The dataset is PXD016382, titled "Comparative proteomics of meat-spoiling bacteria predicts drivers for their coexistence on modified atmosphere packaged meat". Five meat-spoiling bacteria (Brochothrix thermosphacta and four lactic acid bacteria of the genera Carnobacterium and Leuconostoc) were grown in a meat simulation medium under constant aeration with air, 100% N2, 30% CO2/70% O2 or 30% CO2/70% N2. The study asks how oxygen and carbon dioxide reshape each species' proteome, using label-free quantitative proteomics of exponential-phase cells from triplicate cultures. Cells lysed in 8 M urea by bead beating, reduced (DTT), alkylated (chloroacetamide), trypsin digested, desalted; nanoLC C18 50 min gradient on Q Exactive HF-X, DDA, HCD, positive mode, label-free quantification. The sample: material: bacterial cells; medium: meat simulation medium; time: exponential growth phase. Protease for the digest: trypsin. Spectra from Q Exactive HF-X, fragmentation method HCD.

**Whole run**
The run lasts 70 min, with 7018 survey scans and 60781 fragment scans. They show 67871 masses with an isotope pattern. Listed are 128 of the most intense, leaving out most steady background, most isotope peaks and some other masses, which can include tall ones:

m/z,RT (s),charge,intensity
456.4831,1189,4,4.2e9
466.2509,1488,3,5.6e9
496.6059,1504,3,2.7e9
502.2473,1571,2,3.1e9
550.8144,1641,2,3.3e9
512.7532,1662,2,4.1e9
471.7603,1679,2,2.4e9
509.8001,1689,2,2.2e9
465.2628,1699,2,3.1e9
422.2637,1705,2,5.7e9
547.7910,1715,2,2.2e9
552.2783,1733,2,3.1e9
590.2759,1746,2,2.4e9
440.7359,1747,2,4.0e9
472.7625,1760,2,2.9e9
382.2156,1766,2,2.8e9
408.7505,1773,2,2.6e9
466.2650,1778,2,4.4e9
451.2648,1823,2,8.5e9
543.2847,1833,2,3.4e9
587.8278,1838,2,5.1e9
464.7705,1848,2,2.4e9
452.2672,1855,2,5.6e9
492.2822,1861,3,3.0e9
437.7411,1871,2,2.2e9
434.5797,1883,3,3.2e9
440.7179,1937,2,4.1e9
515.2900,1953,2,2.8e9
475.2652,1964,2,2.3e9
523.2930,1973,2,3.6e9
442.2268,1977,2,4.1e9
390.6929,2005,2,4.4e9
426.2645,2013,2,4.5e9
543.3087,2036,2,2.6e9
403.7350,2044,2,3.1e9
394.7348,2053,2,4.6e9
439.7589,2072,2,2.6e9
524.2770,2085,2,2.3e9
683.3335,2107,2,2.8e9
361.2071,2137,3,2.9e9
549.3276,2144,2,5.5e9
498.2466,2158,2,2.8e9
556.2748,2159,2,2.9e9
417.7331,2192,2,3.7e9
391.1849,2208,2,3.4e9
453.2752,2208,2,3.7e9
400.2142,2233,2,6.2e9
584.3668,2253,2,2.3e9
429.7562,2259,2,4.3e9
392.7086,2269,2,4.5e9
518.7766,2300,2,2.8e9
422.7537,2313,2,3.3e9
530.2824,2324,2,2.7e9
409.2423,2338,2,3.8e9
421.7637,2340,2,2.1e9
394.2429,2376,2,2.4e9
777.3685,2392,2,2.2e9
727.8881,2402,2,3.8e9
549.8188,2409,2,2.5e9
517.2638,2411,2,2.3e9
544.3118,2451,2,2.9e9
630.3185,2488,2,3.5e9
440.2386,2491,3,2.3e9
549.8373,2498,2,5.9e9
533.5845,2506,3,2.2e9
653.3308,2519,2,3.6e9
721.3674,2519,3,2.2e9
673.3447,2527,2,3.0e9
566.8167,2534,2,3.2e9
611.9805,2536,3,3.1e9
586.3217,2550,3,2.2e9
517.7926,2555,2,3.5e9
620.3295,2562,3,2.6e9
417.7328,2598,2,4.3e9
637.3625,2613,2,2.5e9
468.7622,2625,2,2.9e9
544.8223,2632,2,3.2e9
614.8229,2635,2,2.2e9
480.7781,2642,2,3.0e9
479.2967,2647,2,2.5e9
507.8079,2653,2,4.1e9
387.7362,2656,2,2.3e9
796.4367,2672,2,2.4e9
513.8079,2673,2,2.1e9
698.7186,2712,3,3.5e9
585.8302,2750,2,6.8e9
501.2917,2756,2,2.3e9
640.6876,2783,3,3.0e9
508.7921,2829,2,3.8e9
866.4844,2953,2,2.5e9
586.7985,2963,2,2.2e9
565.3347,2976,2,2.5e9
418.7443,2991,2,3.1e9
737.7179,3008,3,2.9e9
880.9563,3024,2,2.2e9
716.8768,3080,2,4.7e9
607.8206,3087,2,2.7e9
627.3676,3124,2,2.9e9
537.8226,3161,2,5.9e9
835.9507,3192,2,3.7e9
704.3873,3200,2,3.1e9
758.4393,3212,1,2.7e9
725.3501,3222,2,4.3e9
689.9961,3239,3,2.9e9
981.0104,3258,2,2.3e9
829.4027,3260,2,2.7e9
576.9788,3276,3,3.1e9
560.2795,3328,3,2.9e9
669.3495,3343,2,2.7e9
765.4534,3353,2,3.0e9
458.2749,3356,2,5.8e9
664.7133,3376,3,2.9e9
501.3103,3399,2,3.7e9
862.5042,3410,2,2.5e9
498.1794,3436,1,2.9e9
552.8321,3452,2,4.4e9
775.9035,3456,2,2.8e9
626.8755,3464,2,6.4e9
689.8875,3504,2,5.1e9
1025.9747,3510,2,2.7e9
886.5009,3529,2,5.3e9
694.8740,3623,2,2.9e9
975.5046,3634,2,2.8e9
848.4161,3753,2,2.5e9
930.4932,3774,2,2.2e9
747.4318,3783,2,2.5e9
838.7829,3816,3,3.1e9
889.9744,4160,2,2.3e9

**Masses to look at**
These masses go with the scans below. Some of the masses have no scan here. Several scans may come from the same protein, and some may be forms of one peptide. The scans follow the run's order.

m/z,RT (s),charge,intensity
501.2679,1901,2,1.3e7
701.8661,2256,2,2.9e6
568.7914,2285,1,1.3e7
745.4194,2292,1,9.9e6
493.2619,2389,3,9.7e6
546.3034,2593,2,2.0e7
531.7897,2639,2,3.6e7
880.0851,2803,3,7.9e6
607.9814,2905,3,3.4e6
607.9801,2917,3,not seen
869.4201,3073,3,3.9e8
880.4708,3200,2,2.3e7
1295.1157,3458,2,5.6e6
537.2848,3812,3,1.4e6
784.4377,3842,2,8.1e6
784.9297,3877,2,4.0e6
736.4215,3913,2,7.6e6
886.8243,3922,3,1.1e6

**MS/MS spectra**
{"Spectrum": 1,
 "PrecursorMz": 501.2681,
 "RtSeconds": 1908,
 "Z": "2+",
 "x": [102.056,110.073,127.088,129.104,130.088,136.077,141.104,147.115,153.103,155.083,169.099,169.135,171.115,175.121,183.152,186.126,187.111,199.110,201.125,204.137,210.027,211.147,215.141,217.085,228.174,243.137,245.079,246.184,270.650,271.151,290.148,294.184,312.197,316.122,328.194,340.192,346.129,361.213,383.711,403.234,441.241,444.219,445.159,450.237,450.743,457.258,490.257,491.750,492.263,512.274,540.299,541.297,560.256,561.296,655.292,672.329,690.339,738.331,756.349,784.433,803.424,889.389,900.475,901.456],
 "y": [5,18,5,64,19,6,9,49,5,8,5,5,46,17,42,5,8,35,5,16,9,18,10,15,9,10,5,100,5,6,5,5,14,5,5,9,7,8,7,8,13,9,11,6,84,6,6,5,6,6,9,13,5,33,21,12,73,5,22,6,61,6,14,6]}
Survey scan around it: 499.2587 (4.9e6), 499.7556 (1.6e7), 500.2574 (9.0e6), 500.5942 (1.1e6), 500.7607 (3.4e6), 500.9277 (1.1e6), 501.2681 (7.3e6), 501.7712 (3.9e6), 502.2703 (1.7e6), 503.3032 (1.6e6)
What each peak is: Imm-E = 102.056, y1-H2O = 129.104, y1-NH3 = 130.088, y1 = 147.115, a2 = 171.115, internal-PI-CO = 183.152, b2 = 199.110, internal-PI = 211.147, internal-IE-CO = 215.141, internal-ED-CO = 217.085, y2-H2O = 228.174, internal-IE = 243.137, internal-ED = 245.079, y2 = 246.184, b3-H2O = 294.184, b3 = 312.197, internal-PIE = 340.192, y3 = 361.213, b4 = 441.241, y8 2+ = 450.743, y4 = 490.257, precursor-H2O 2+ = 492.263, b5 = 512.274, y5 = 561.296, y6-H2O = 672.329, y6 = 690.339, b7 = 756.349, y7 = 803.424, y8 = 900.475
Interpretation: TPIEAEDVK
Est. probability: 0.99
Also possible: none close
Protein: Phosphoketolase family protein (KII88_08430, A0AB35G1H8)

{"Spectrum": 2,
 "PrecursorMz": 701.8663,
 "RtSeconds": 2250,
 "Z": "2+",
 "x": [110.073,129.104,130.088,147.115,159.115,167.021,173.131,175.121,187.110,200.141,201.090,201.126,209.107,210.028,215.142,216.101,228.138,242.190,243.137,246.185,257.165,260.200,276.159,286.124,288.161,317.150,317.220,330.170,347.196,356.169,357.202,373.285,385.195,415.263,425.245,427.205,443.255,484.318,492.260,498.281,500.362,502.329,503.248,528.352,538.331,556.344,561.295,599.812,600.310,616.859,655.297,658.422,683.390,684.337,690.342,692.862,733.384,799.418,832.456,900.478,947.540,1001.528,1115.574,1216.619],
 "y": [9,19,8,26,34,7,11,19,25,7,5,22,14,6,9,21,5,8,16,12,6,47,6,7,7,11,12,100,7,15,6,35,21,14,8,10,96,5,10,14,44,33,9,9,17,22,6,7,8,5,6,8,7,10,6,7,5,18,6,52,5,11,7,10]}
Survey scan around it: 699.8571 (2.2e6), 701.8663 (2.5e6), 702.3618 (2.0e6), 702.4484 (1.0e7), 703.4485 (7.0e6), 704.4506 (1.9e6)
Relative to scan 1, this peptide measures about 401.20 Da heavier. Shared peaks include that scan's y1, y2, y5, y6 and y8. Shifted by that mass: that scan's b2 to 600.310 (b6 here).
What each peak is: y1-H2O = 129.104, y1-NH3 = 130.088, y1 = 147.115, a2 = 159.115, b2 = 187.110, y2 = 246.185, b3 = 288.161, internal-TNT = 317.150, y9-H2O 2+ = 492.260, b5 = 503.248, y5 = 561.295, y11-H2O 2+ = 599.812, b6 = 600.310, internal-PIEAED = 655.297, y6 = 690.342, precursor-H2O 2+ = 692.862, y8 = 900.478, y9 = 1001.528, y10 = 1115.574, y11 = 1216.619
Interpretation: SVTNTPIEAEDVK
Est. probability: 0.99
Also possible: none close
Protein: Phosphoketolase family protein (KII88_08430, A0AB35G1H8)

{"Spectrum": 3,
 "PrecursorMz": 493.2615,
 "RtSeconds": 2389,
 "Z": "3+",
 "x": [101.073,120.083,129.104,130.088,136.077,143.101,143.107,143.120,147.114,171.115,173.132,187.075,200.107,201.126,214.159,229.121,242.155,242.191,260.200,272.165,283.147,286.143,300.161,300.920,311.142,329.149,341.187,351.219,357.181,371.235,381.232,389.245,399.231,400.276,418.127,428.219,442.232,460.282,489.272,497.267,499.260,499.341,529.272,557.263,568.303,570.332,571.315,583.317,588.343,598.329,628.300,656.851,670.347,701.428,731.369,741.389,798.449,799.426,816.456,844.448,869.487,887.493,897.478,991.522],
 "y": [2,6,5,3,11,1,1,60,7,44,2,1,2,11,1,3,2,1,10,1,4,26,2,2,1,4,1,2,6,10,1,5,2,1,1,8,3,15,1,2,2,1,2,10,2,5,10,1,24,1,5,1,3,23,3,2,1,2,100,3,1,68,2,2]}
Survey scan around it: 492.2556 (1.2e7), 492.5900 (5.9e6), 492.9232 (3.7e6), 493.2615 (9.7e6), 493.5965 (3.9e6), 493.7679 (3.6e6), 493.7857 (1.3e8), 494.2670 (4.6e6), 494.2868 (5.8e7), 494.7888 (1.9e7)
What each peak is: Imm-Q = 101.073, Imm-F = 120.083, Imm-Y = 136.077, a2 = 173.132, b2 = 201.126, y4 = 497.267, y5 = 568.303, y6 = 731.369, y7 = 844.448, y8 = 991.522
Interpretation: ISGQTFLYAHANR
Est. probability: 0.70
Also possible: AKLEEAGVSM[+15.9949]GEIK 0.10; other 0.20
More than one sequence is compatible with the scan.
Protein: Phosphoketolase family protein (KII88_08430, A0AB35G1H8), if the peptide is right

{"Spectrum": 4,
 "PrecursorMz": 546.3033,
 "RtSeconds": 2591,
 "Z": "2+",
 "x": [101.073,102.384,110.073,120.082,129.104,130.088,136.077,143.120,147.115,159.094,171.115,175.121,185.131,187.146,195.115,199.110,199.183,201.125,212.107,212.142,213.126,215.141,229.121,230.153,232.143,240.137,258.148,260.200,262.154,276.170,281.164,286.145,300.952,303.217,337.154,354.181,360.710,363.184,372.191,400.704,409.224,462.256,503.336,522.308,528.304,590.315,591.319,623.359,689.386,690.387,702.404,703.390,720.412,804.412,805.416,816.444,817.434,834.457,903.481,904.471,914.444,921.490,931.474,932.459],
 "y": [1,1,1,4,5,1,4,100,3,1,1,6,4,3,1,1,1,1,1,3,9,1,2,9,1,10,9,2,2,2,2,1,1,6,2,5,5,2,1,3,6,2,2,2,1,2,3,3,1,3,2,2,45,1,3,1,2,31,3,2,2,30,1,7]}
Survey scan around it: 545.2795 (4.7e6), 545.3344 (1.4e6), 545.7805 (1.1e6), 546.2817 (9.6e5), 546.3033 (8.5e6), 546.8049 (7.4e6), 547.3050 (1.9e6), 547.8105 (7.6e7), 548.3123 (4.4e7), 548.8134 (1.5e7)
What each peak is: Imm-F = 120.082, a1 = 143.120, b1 = 171.115, y1 = 175.121, internal-TI-CO = 187.146, internal-PT = 199.110, internal-NP = 212.107, internal-TI = 215.141, a2 = 230.153, b2-H2O = 240.137, b2 = 258.148, y2 = 262.154, b3-H2O = 354.181, y6 2+ = 360.710, b3 = 372.191, y3 = 409.224, y4 = 522.308, y5 = 623.359, y6-H2O = 702.404, y6-NH3 = 703.390, y6 = 720.412, y7-H2O = 816.444, y7-NH3 = 817.434, y7 = 834.457, y8-H2O = 903.481, y8-NH3 = 904.471, y8 = 921.490
Interpretation: [+57.0215]-ISNPTIFSR
Est. probability: 0.85
Also possible: other 0.15
Protein: Phosphoketolase family protein (KII88_08430, A0AB35G1H8)

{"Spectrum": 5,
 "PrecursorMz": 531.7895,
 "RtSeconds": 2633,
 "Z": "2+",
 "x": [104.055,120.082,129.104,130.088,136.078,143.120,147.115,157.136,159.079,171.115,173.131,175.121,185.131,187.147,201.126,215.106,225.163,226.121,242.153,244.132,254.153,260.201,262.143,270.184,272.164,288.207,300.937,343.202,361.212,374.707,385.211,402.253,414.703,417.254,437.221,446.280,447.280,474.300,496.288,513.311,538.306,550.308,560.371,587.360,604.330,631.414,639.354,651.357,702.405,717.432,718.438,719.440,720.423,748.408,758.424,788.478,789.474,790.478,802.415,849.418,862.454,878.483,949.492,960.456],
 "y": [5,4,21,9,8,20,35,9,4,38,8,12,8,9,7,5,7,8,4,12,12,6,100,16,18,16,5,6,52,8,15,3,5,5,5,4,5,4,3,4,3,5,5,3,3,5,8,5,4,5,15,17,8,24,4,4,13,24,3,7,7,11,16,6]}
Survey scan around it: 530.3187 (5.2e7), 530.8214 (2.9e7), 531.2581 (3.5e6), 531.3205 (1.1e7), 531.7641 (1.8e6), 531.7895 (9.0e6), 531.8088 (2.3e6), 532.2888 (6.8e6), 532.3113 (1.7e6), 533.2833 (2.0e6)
What each peak is: Imm-F = 120.082, a2 = 173.131, y1 = 175.121, b2 = 201.126, y6 2+ = 374.707, y3 = 437.221, y4 = 550.308, y5 = 651.357, y6 = 748.408, y7 = 862.454, y8 = 949.492
Interpretation: ISNPTIFS[+27.9949]R
Est. probability: 0.40
Also possible: other 0.60
Protein: Phosphoketolase family protein (KII88_08430, A0AB35G1H8), if the peptide is right

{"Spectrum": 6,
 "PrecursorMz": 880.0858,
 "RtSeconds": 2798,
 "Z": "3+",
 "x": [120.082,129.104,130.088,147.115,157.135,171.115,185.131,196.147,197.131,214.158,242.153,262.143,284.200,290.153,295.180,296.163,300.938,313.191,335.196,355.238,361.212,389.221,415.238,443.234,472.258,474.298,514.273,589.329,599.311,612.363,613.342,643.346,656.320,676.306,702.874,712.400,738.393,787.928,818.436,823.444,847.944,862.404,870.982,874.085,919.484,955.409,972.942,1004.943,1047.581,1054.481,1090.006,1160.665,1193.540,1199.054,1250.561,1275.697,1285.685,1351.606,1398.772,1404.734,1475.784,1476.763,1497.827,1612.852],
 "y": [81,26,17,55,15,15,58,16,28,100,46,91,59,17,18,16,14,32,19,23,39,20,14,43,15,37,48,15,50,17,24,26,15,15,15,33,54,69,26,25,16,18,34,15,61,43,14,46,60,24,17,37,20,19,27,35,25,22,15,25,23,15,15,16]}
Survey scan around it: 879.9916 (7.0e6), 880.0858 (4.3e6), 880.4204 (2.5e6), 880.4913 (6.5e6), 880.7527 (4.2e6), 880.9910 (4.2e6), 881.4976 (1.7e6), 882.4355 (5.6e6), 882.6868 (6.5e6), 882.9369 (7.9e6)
What each peak is: Imm-F = 120.082, y1-H2O = 129.104, y1-NH3 = 130.088, y1 = 147.115, internal-IA-CO = 157.135, internal-AV = 171.115, internal-IA = 185.131, a2 = 214.158, b2 = 242.153, internal-AFA = 290.153, b3-H2O = 295.180, b3-NH3 = 296.163, b3 = 313.191, y3 = 335.196, internal-AFAV = 389.221, b4-NH3 = 443.234, y4 = 472.258, b5-NH3 = 514.273, b6-H2O = 612.363, b6-NH3 = 613.342, y5-H2O = 656.320, y12 2+ = 676.306, precursor-H2O 3+ = 874.085, y18 2+ = 955.409, y19-CH4SO 2+ = 972.942, y19 2+ = 1004.943, y20 2+ = 1054.481, y21 2+ = 1090.006, y10 = 1193.540, y23 2+ = 1199.054, y11 = 1250.561, y12 = 1351.606
Interpretation: QIAFAVVGDGEAETGPSM[+15.9949]TSW[+15.9949]HSTK
Est. probability: 0.70
Also possible: other 0.30
Protein: Phosphoketolase family protein (KII88_08430, A0AB35G1H8), if the peptide is right

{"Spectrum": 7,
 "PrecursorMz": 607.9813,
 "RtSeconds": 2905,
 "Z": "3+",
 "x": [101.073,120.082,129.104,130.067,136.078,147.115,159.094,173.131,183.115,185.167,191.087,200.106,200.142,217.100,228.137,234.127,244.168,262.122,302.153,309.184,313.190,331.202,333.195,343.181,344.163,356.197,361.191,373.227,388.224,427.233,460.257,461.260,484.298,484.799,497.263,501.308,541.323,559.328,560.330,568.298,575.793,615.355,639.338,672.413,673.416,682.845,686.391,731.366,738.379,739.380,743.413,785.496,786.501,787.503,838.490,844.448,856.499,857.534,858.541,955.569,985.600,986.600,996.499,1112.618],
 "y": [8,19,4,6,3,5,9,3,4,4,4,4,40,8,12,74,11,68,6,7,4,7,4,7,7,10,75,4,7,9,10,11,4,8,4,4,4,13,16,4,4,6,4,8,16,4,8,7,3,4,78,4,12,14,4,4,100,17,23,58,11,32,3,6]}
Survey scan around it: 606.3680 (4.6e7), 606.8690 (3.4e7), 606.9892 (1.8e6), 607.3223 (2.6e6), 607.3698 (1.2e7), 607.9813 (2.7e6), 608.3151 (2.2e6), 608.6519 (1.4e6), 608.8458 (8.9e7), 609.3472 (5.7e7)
What each peak is: Imm-Q = 101.073, Imm-F = 120.082, Imm-Y = 136.078, Imm-W = 159.094, y3-NH3 = 343.181, y4 = 497.263, y5 = 568.298, y11 2+ = 639.338, y12 2+ = 682.845, y6 = 731.366, y13 2+ = 739.380, y7 = 844.448
Interpretation: WGTISGQTFLYAHANR
Est. probability: 0.75
Also possible: other 0.25
Protein: Phosphoketolase family protein (KII88_08430, A0AB35G1H8), if the peptide is right

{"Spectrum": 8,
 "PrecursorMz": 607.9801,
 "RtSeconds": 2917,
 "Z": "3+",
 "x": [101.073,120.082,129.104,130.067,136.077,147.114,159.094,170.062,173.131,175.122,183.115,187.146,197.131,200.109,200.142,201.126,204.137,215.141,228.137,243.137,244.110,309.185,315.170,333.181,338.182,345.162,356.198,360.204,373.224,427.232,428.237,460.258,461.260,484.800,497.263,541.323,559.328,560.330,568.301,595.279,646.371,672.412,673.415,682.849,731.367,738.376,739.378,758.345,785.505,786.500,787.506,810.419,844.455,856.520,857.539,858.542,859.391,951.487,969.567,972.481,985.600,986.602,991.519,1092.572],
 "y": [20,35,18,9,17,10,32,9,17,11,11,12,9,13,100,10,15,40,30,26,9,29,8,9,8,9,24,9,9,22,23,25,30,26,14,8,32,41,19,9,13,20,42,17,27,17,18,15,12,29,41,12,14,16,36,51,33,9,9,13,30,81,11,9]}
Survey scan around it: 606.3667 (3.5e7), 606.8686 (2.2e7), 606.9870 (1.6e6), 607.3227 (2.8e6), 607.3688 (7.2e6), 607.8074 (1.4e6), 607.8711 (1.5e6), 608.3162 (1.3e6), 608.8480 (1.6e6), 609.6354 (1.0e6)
What each peak is: Imm-Q = 101.073, Imm-F = 120.082, Imm-Y = 136.077, Imm-W = 159.094, y1 = 175.122, b2 = 244.110, b3 = 345.162, y3 = 360.204, y4 = 497.263, y5 = 568.301, y12 2+ = 682.849, y6 = 731.367, y7 = 844.455, y8 = 991.519, y9 = 1092.572
Interpretation: WGTISGQTFLYAHANR
Est. probability: 0.99
Also possible: none close
Protein: Phosphoketolase family protein (KII88_08430, A0AB35G1H8)

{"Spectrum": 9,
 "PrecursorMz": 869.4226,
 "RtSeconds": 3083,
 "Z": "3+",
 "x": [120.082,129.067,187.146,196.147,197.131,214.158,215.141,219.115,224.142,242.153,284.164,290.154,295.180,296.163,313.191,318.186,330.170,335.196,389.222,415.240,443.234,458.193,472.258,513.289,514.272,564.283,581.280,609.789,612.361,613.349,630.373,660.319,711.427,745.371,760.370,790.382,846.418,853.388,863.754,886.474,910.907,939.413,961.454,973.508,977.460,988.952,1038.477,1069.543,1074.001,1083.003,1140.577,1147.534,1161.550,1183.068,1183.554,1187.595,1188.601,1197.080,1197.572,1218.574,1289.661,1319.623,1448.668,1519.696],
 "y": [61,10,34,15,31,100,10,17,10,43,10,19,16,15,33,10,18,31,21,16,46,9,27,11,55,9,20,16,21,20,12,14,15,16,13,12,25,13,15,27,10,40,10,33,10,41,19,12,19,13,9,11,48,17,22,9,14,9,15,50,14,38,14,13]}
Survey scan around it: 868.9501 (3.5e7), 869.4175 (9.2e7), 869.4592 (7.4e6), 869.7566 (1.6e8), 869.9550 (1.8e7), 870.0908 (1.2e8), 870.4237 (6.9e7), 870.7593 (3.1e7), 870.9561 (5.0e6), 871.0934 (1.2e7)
What each peak is: Imm-F = 120.082, a2 = 214.158, internal-AF = 219.115, b2-H2O = 224.142, b2 = 242.153, internal-AFA = 290.154, b3-H2O = 295.180, b3-NH3 = 296.163, b3 = 313.191, internal-FAV = 318.186, y3 = 335.196, internal-AFAV = 389.222, b4-NH3 = 443.234, y4 = 472.258, b5-H2O = 513.289, b5-NH3 = 514.272, y10 2+ = 581.280, y11 2+ = 609.789, b6-H2O = 612.361, b6-NH3 = 613.349, b6 = 630.373, y12 2+ = 660.319, b7-H2O = 711.427, y6 = 745.371, y7 = 846.418, y16 2+ = 853.388, precursor-NH3 3+ = 863.754, y17 2+ = 910.907, y18 2+ = 939.413, y8 = 977.460, y19 2+ = 988.952, y20 2+ = 1038.477, b11-H2O = 1069.543, y21 2+ = 1074.001, b12-H2O = 1140.577, y22 2+ = 1147.534, y10 = 1161.550, y23 2+ = 1183.068, y11 = 1218.574, y12 = 1319.623, y13 = 1448.668, y14 = 1519.696
Interpretation: QIAFAVVGDGEAETGPSMTSWHSTK
Est. probability: 0.99
Also possible: none close
Protein: Phosphoketolase family protein (KII88_08430, A0AB35G1H8)

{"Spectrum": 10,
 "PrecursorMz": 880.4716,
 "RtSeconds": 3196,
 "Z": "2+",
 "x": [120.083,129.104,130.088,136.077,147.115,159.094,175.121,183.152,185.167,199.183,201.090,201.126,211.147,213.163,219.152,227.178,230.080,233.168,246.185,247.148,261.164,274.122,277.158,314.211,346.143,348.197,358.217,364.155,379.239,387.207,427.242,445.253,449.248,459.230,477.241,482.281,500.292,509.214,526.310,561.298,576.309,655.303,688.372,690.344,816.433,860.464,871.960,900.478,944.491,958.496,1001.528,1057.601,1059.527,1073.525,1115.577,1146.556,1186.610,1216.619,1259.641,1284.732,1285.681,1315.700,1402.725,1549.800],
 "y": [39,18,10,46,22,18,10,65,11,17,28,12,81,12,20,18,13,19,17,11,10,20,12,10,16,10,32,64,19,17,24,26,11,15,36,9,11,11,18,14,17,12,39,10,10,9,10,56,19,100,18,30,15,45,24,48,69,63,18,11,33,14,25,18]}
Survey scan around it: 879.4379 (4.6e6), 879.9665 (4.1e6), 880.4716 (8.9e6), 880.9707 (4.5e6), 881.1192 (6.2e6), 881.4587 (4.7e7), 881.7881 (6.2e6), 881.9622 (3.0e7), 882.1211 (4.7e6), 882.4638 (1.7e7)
Relative to scan 2, the neutral mass is about 357.21 Da heavier. Recurring here: that scan's y1, y2, y5, y6, y8, y9, y10 and y11. Moved by the same mass: that scan's b5 to 860.464 (b8 here).
What each peak is: Imm-F = 120.083, y1-H2O = 129.104, y1-NH3 = 130.088, y1 = 147.115, a2 = 183.152, b2 = 211.147, y2 = 246.185, internal-LFS = 348.197, b3 = 358.217, b4-H2O = 427.242, b4 = 445.253, b5-H2O = 526.310, y5 = 561.298, internal-PIEAED = 655.303, y6 = 690.344, b8 = 860.464, precursor-NH3 2+ = 871.960, y8 = 900.478, y9 = 1001.528, y10 = 1115.577, y11 = 1216.619, y12 = 1315.700, y13 = 1402.725, y14 = 1549.800
Interpretation: PLFSVTNTPIEAEDVK
Est. probability: 0.99
Also possible: none close
Protein: Phosphoketolase family protein (KII88_08430, A0AB35G1H8)

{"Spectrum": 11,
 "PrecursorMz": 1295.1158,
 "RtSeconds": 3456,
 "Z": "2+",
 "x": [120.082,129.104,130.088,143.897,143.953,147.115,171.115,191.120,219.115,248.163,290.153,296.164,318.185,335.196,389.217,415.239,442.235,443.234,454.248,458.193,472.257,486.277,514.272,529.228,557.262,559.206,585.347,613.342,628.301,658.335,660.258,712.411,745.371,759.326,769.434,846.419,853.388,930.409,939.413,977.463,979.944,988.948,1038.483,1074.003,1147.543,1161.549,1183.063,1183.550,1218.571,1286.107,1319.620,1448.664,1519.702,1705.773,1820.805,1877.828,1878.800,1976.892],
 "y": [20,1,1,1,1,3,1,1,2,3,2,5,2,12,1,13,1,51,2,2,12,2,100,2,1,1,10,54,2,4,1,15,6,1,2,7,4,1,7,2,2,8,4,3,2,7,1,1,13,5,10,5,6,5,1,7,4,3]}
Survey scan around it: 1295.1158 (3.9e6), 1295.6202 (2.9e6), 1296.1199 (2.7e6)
Against scan 9, the neutral mass is about 17.03 Da lighter. The peaks in common include that scan's y14, y16 2+, y18 2+, y19 2+, y20 2+, y21 2+, y22 2+ and y23 2+. Moved by the same mass: scan 9's b3 to 296.164, b6 to 613.342.
What each peak is: Imm-F = 120.082, y1-H2O = 129.104, y1-NH3 = 130.088, y1 = 147.115, internal-AV = 171.115, internal-AF-CO = 191.120, internal-AF = 219.115, y2 = 248.163, internal-AFA = 290.153, b3 = 296.164, internal-FAV = 318.185, y3 = 335.196, a4 = 415.239, b4 = 443.234, y4-H2O = 454.248, y4 = 472.257, a5 = 486.277, b5 = 514.272, a6 = 585.347, b6 = 613.342, y5 = 658.335, b7 = 712.411, y6 = 745.371, b8 = 769.434, y7 = 846.419, y16 2+ = 853.388, y18-H2O 2+ = 930.409, y18 2+ = 939.413, y8 = 977.463, y19-H2O 2+ = 979.944, y19 2+ = 988.948, y20 2+ = 1038.483, y21 2+ = 1074.003, y22 2+ = 1147.543, y10 = 1161.549, y23 2+ = 1183.063, y11 = 1218.571, precursor-H2O 2+ = 1286.107, y12 = 1319.620, y13 = 1448.664, y14 = 1519.702, y16 = 1705.773, y17 = 1820.805, y18 = 1877.828, y19 = 1976.892
Interpretation: [-17.0265]-QIAFAVVGDGEAETGPSMTSWHSTK
Est. probability: 0.99
Also possible: none close
Protein: Phosphoketolase family protein (KII88_08430, A0AB35G1H8)

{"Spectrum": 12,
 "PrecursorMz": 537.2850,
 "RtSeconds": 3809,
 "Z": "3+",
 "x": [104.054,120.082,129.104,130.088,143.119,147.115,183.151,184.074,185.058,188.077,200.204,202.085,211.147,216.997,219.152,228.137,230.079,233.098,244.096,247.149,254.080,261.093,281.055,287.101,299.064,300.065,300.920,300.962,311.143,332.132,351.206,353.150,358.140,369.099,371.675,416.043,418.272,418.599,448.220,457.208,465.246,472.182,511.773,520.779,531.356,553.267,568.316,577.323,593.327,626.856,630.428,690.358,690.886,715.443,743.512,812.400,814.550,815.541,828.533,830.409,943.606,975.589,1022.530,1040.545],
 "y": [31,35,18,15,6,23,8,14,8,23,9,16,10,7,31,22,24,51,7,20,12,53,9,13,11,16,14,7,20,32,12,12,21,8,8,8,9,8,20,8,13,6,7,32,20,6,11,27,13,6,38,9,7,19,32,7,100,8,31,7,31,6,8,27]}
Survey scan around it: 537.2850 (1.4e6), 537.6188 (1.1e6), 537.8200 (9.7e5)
What each peak is: Imm-F = 120.082, y1-H2O = 129.104, y1-NH3 = 130.088, y1 = 147.115, a2 = 202.085, internal-GAV = 228.137, b2 = 230.079, internal-DGA = 244.096, b3 = 287.101, y3 = 351.206, b4 = 358.140, y4-NH3 = 448.220, b5 = 457.208, y4 = 465.246, y9-H2O 2+ = 511.773, y9 2+ = 520.779, b6-NH3 = 553.267, y10-H2O 2+ = 568.316, y10 2+ = 577.323, y11 2+ = 626.856, y13 2+ = 690.886, y7-H2O = 812.400, y7 = 830.409, y9-H2O = 1022.530, y9 = 1040.545
Interpretation: NDGAVLPILDLNGFK and an aluminium ion in place of three protons (+23.958 Da), position not fixed by the fragments
Est. probability: 0.90
Also possible: none close
Protein: Phosphoketolase family protein (KII88_08430, A0AB35G1H8)

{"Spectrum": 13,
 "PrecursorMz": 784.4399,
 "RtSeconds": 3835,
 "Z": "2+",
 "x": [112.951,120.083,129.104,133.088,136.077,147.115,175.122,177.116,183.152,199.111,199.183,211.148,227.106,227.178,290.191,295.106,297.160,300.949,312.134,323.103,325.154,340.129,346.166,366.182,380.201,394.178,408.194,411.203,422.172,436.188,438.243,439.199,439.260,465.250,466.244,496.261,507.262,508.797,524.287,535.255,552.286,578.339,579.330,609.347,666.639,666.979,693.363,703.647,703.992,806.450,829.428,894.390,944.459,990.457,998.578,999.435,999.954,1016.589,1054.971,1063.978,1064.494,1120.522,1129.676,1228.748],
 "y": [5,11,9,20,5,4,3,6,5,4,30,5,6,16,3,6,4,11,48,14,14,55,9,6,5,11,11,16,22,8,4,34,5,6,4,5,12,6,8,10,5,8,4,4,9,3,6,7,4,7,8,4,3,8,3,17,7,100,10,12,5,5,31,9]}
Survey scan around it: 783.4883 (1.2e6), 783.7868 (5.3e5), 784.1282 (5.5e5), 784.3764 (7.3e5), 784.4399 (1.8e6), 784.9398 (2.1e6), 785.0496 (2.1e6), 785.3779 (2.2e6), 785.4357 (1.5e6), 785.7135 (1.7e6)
What each peak is: Imm-F = 120.083, y1-H2O = 129.104, y1 = 147.115, internal-LP-CO = 183.152, internal-IL-CO = 199.183, internal-LP = 211.148, internal-IL = 227.178, a4 = 312.134, b4-NH3 = 323.103, internal-D[-18.0106]GAV = 325.154, b4 = 340.129, a5 = 411.203, b5-NH3 = 422.172, b5 = 439.199, internal-PILD = 439.260, y4 = 465.250, y9 2+ = 508.797, a6 = 524.287, b6-NH3 = 535.255, b6 = 552.286, y5 = 578.339, y6 = 693.363, y7 = 806.450, y9-H2O = 998.578, y9 = 1016.589, y10 = 1129.676, y11 = 1228.748
Interpretation: ND[-18.0106]GAVLPILDLNGFK
Est. probability: 0.85
Also possible: other 0.15
Protein: Phosphoketolase family protein (KII88_08430, A0AB35G1H8)

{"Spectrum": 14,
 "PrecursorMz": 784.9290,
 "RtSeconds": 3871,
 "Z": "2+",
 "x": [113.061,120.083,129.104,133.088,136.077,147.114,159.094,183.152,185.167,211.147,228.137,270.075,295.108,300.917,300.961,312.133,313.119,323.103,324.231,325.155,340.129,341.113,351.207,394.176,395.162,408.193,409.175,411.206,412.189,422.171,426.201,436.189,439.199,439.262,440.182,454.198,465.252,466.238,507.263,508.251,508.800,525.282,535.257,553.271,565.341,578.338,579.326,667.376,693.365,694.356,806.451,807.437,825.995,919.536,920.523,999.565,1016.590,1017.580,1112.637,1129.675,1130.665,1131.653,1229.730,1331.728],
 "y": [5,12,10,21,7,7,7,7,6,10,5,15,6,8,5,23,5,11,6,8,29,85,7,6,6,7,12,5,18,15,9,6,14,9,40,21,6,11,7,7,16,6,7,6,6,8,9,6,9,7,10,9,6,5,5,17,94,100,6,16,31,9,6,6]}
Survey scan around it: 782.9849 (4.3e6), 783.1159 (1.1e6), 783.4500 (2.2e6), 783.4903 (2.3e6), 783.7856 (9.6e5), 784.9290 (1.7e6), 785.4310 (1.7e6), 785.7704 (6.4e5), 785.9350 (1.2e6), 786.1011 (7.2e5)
Against scan 13, the neutral mass is about 0.98 Da heavier. Recurring here: scan 13's y1, y4, y5, y6, y7, y9, y9 2+ and y10. Shifted by that mass: that scan's b4 to 341.113, b5 to 440.182, b6 to 553.271.
What each peak is: Imm-F = 120.083, y1-H2O = 129.104, y1 = 147.114, internal-LP-CO = 183.152, internal-LP = 211.147, internal-LN = 228.137, b3 = 270.075, a4 = 313.119, b4-H2O = 323.103, internal-LPI = 324.231, b4 = 341.113, y3 = 351.207, a5 = 412.189, b5-H2O = 422.171, internal-PILD = 439.262, b5 = 440.182, y4 = 465.252, y9 2+ = 508.800, b6-H2O = 535.257, b6 = 553.271, y10 2+ = 565.341, y5 = 578.338, y6 = 693.365, y7 = 806.451, y8 = 919.536, y9-NH3 = 999.565, y9 = 1016.590, y10 = 1129.675
Interpretation: N[-17.0265]DGAVLPILDLNGFK
Est. probability: 0.70
Also possible: other 0.30
Protein: Phosphoketolase family protein (KII88_08430, A0AB35G1H8), if the peptide is right

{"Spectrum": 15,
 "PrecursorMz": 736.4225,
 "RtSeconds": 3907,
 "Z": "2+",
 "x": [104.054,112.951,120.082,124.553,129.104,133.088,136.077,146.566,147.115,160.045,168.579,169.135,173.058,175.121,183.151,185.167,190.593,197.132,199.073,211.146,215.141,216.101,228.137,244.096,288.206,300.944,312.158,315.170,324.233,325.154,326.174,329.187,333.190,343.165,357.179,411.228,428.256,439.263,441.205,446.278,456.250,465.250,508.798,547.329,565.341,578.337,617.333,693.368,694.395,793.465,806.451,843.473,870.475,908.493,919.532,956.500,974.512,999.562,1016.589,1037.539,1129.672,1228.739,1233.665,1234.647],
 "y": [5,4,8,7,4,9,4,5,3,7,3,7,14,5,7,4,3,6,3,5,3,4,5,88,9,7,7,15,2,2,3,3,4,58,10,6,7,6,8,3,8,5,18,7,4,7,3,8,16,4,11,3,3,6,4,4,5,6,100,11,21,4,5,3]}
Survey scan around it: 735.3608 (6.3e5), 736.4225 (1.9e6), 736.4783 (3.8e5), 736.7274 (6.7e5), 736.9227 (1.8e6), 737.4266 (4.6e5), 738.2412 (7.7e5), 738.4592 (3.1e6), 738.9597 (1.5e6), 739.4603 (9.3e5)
Against scan 13, the neutral mass is about 96.03 Da lighter. Shared peaks include scan 13's y4, y5, y6, y7, y9, y9 2+, y10 and y11. Shifted by that mass: that scan's b4 to 244.096 (b3 here), b5 to 343.165 (b4 here), b6 to 456.250 (b5 here).
What each peak is: Imm-F = 120.082, y1-H2O = 129.104, y1 = 147.115, b2 = 173.058, internal-LP-CO = 183.151, internal-LP = 211.146, a3 = 216.101, internal-LN = 228.137, b3 = 244.096, a4 = 315.170, internal-LPI = 324.233, b4-H2O = 325.154, b4 = 343.165, a5 = 428.256, internal-PILD = 439.263, b5 = 456.250, y4 = 465.250, y9 2+ = 508.798, y10 2+ = 565.341, y5 = 578.337, y6 = 693.368, y7 = 806.451, y8 = 919.532, y9-NH3 = 999.562, y9 = 1016.589, y10 = 1129.672, y11 = 1228.739
Interpretation: DGAVLPILDLNGFK
Est. probability: 0.99
Also possible: none close
Protein: Phosphoketolase family protein (KII88_08430, A0AB35G1H8)

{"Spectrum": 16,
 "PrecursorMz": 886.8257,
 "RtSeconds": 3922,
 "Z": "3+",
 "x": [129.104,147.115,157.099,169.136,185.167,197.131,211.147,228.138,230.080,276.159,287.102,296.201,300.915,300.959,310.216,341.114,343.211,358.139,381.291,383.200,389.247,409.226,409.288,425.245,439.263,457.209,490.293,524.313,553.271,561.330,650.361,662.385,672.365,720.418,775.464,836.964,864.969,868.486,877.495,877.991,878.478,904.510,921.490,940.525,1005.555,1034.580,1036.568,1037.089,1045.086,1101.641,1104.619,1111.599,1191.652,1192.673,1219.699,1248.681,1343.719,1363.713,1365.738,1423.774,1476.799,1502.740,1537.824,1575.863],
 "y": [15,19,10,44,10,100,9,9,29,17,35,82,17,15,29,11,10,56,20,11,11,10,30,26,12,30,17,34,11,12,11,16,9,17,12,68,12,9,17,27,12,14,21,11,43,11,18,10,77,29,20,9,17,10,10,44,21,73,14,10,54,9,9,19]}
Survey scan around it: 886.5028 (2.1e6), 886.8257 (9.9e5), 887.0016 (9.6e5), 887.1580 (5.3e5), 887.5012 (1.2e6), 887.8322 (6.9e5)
Against scan 4, the neutral mass is about 1566.86 Da heavier. Recurring here: scan 4's y3, y6 and y8.
What each peak is: internal-GAV = 228.138, b2 = 230.080, b3 = 287.102, internal-VLP = 310.216, b4-NH3 = 341.114, b4 = 358.139, y3 = 409.226, internal-PILD = 439.263, b5 = 457.209, b6-NH3 = 553.271, y6 = 720.418, y8 = 921.490, y9 = 1034.580, y18-NH3 2+ = 1036.568, y18 2+ = 1045.086, y19 2+ = 1101.641, b11-NH3 = 1104.619, y10 = 1219.699, y12 = 1423.774, y13 = 1537.824
Interpretation: NDGAVLPILDLNGFK[+57.0215]ISNPTIFSR
Est. probability: 0.90
Also possible: none close
Protein: Phosphoketolase family protein (KII88_08430, A0AB35G1H8)

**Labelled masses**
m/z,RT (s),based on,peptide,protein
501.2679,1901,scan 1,TPIEAEDVK,Phosphoketolase family protein (A0AB35G1H8)
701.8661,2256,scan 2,SVTNTPIEAEDVK,Phosphoketolase family protein (A0AB35G1H8)
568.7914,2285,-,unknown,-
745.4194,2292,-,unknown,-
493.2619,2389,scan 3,ISGQTFLYAHANR (uncertain),"Phosphoketolase family protein (A0AB35G1H8), if the peptide is right"
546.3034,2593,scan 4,[+57.0215]-ISNPTIFSR,Phosphoketolase family protein (A0AB35G1H8)
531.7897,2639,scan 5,ISNPTIFS[+27.9949]R (only a guess),"Phosphoketolase family protein (A0AB35G1H8), if the peptide is right"
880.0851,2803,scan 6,QIAFAVVGDGEAETGPSM[+15.9949]TSW[+15.9949]HSTK (uncertain),"Phosphoketolase family protein (A0AB35G1H8), if the peptide is right"
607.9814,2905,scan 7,WGTISGQTFLYAHANR (uncertain),"Phosphoketolase family protein (A0AB35G1H8), if the peptide is right"
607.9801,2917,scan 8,WGTISGQTFLYAHANR,Phosphoketolase family protein (A0AB35G1H8)
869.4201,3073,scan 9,QIAFAVVGDGEAETGPSMTSWHSTK,Phosphoketolase family protein (A0AB35G1H8)
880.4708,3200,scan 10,PLFSVTNTPIEAEDVK,Phosphoketolase family protein (A0AB35G1H8)
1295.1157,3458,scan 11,[-17.0265]-QIAFAVVGDGEAETGPSMTSWHSTK,Phosphoketolase family protein (A0AB35G1H8)
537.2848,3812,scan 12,NDGAVLPILDLNGFK + an aluminium ion in place of three protons (+23.958 Da) (site open),Phosphoketolase family protein (A0AB35G1H8)
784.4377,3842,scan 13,ND[-18.0106]GAVLPILDLNGFK,Phosphoketolase family protein (A0AB35G1H8)
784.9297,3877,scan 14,N[-17.0265]DGAVLPILDLNGFK (uncertain),"Phosphoketolase family protein (A0AB35G1H8), if the peptide is right"
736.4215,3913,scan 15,DGAVLPILDLNGFK,Phosphoketolase family protein (A0AB35G1H8)
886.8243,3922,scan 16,NDGAVLPILDLNGFK[+57.0215]ISNPTIFSR,Phosphoketolase family protein (A0AB35G1H8)

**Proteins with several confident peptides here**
- Scans 1, 2, 4, 8, 9, 10, 11, 12, 13, 15 and 16: 9 peptides of Phosphoketolase family protein (KII88_08430, A0AB35G1H8). These scans cover residues 34-49, 56-71, 165-189 and 195-218 of its 817 residues. Scans 3, 5, 6, 7 and 14 may belong here too.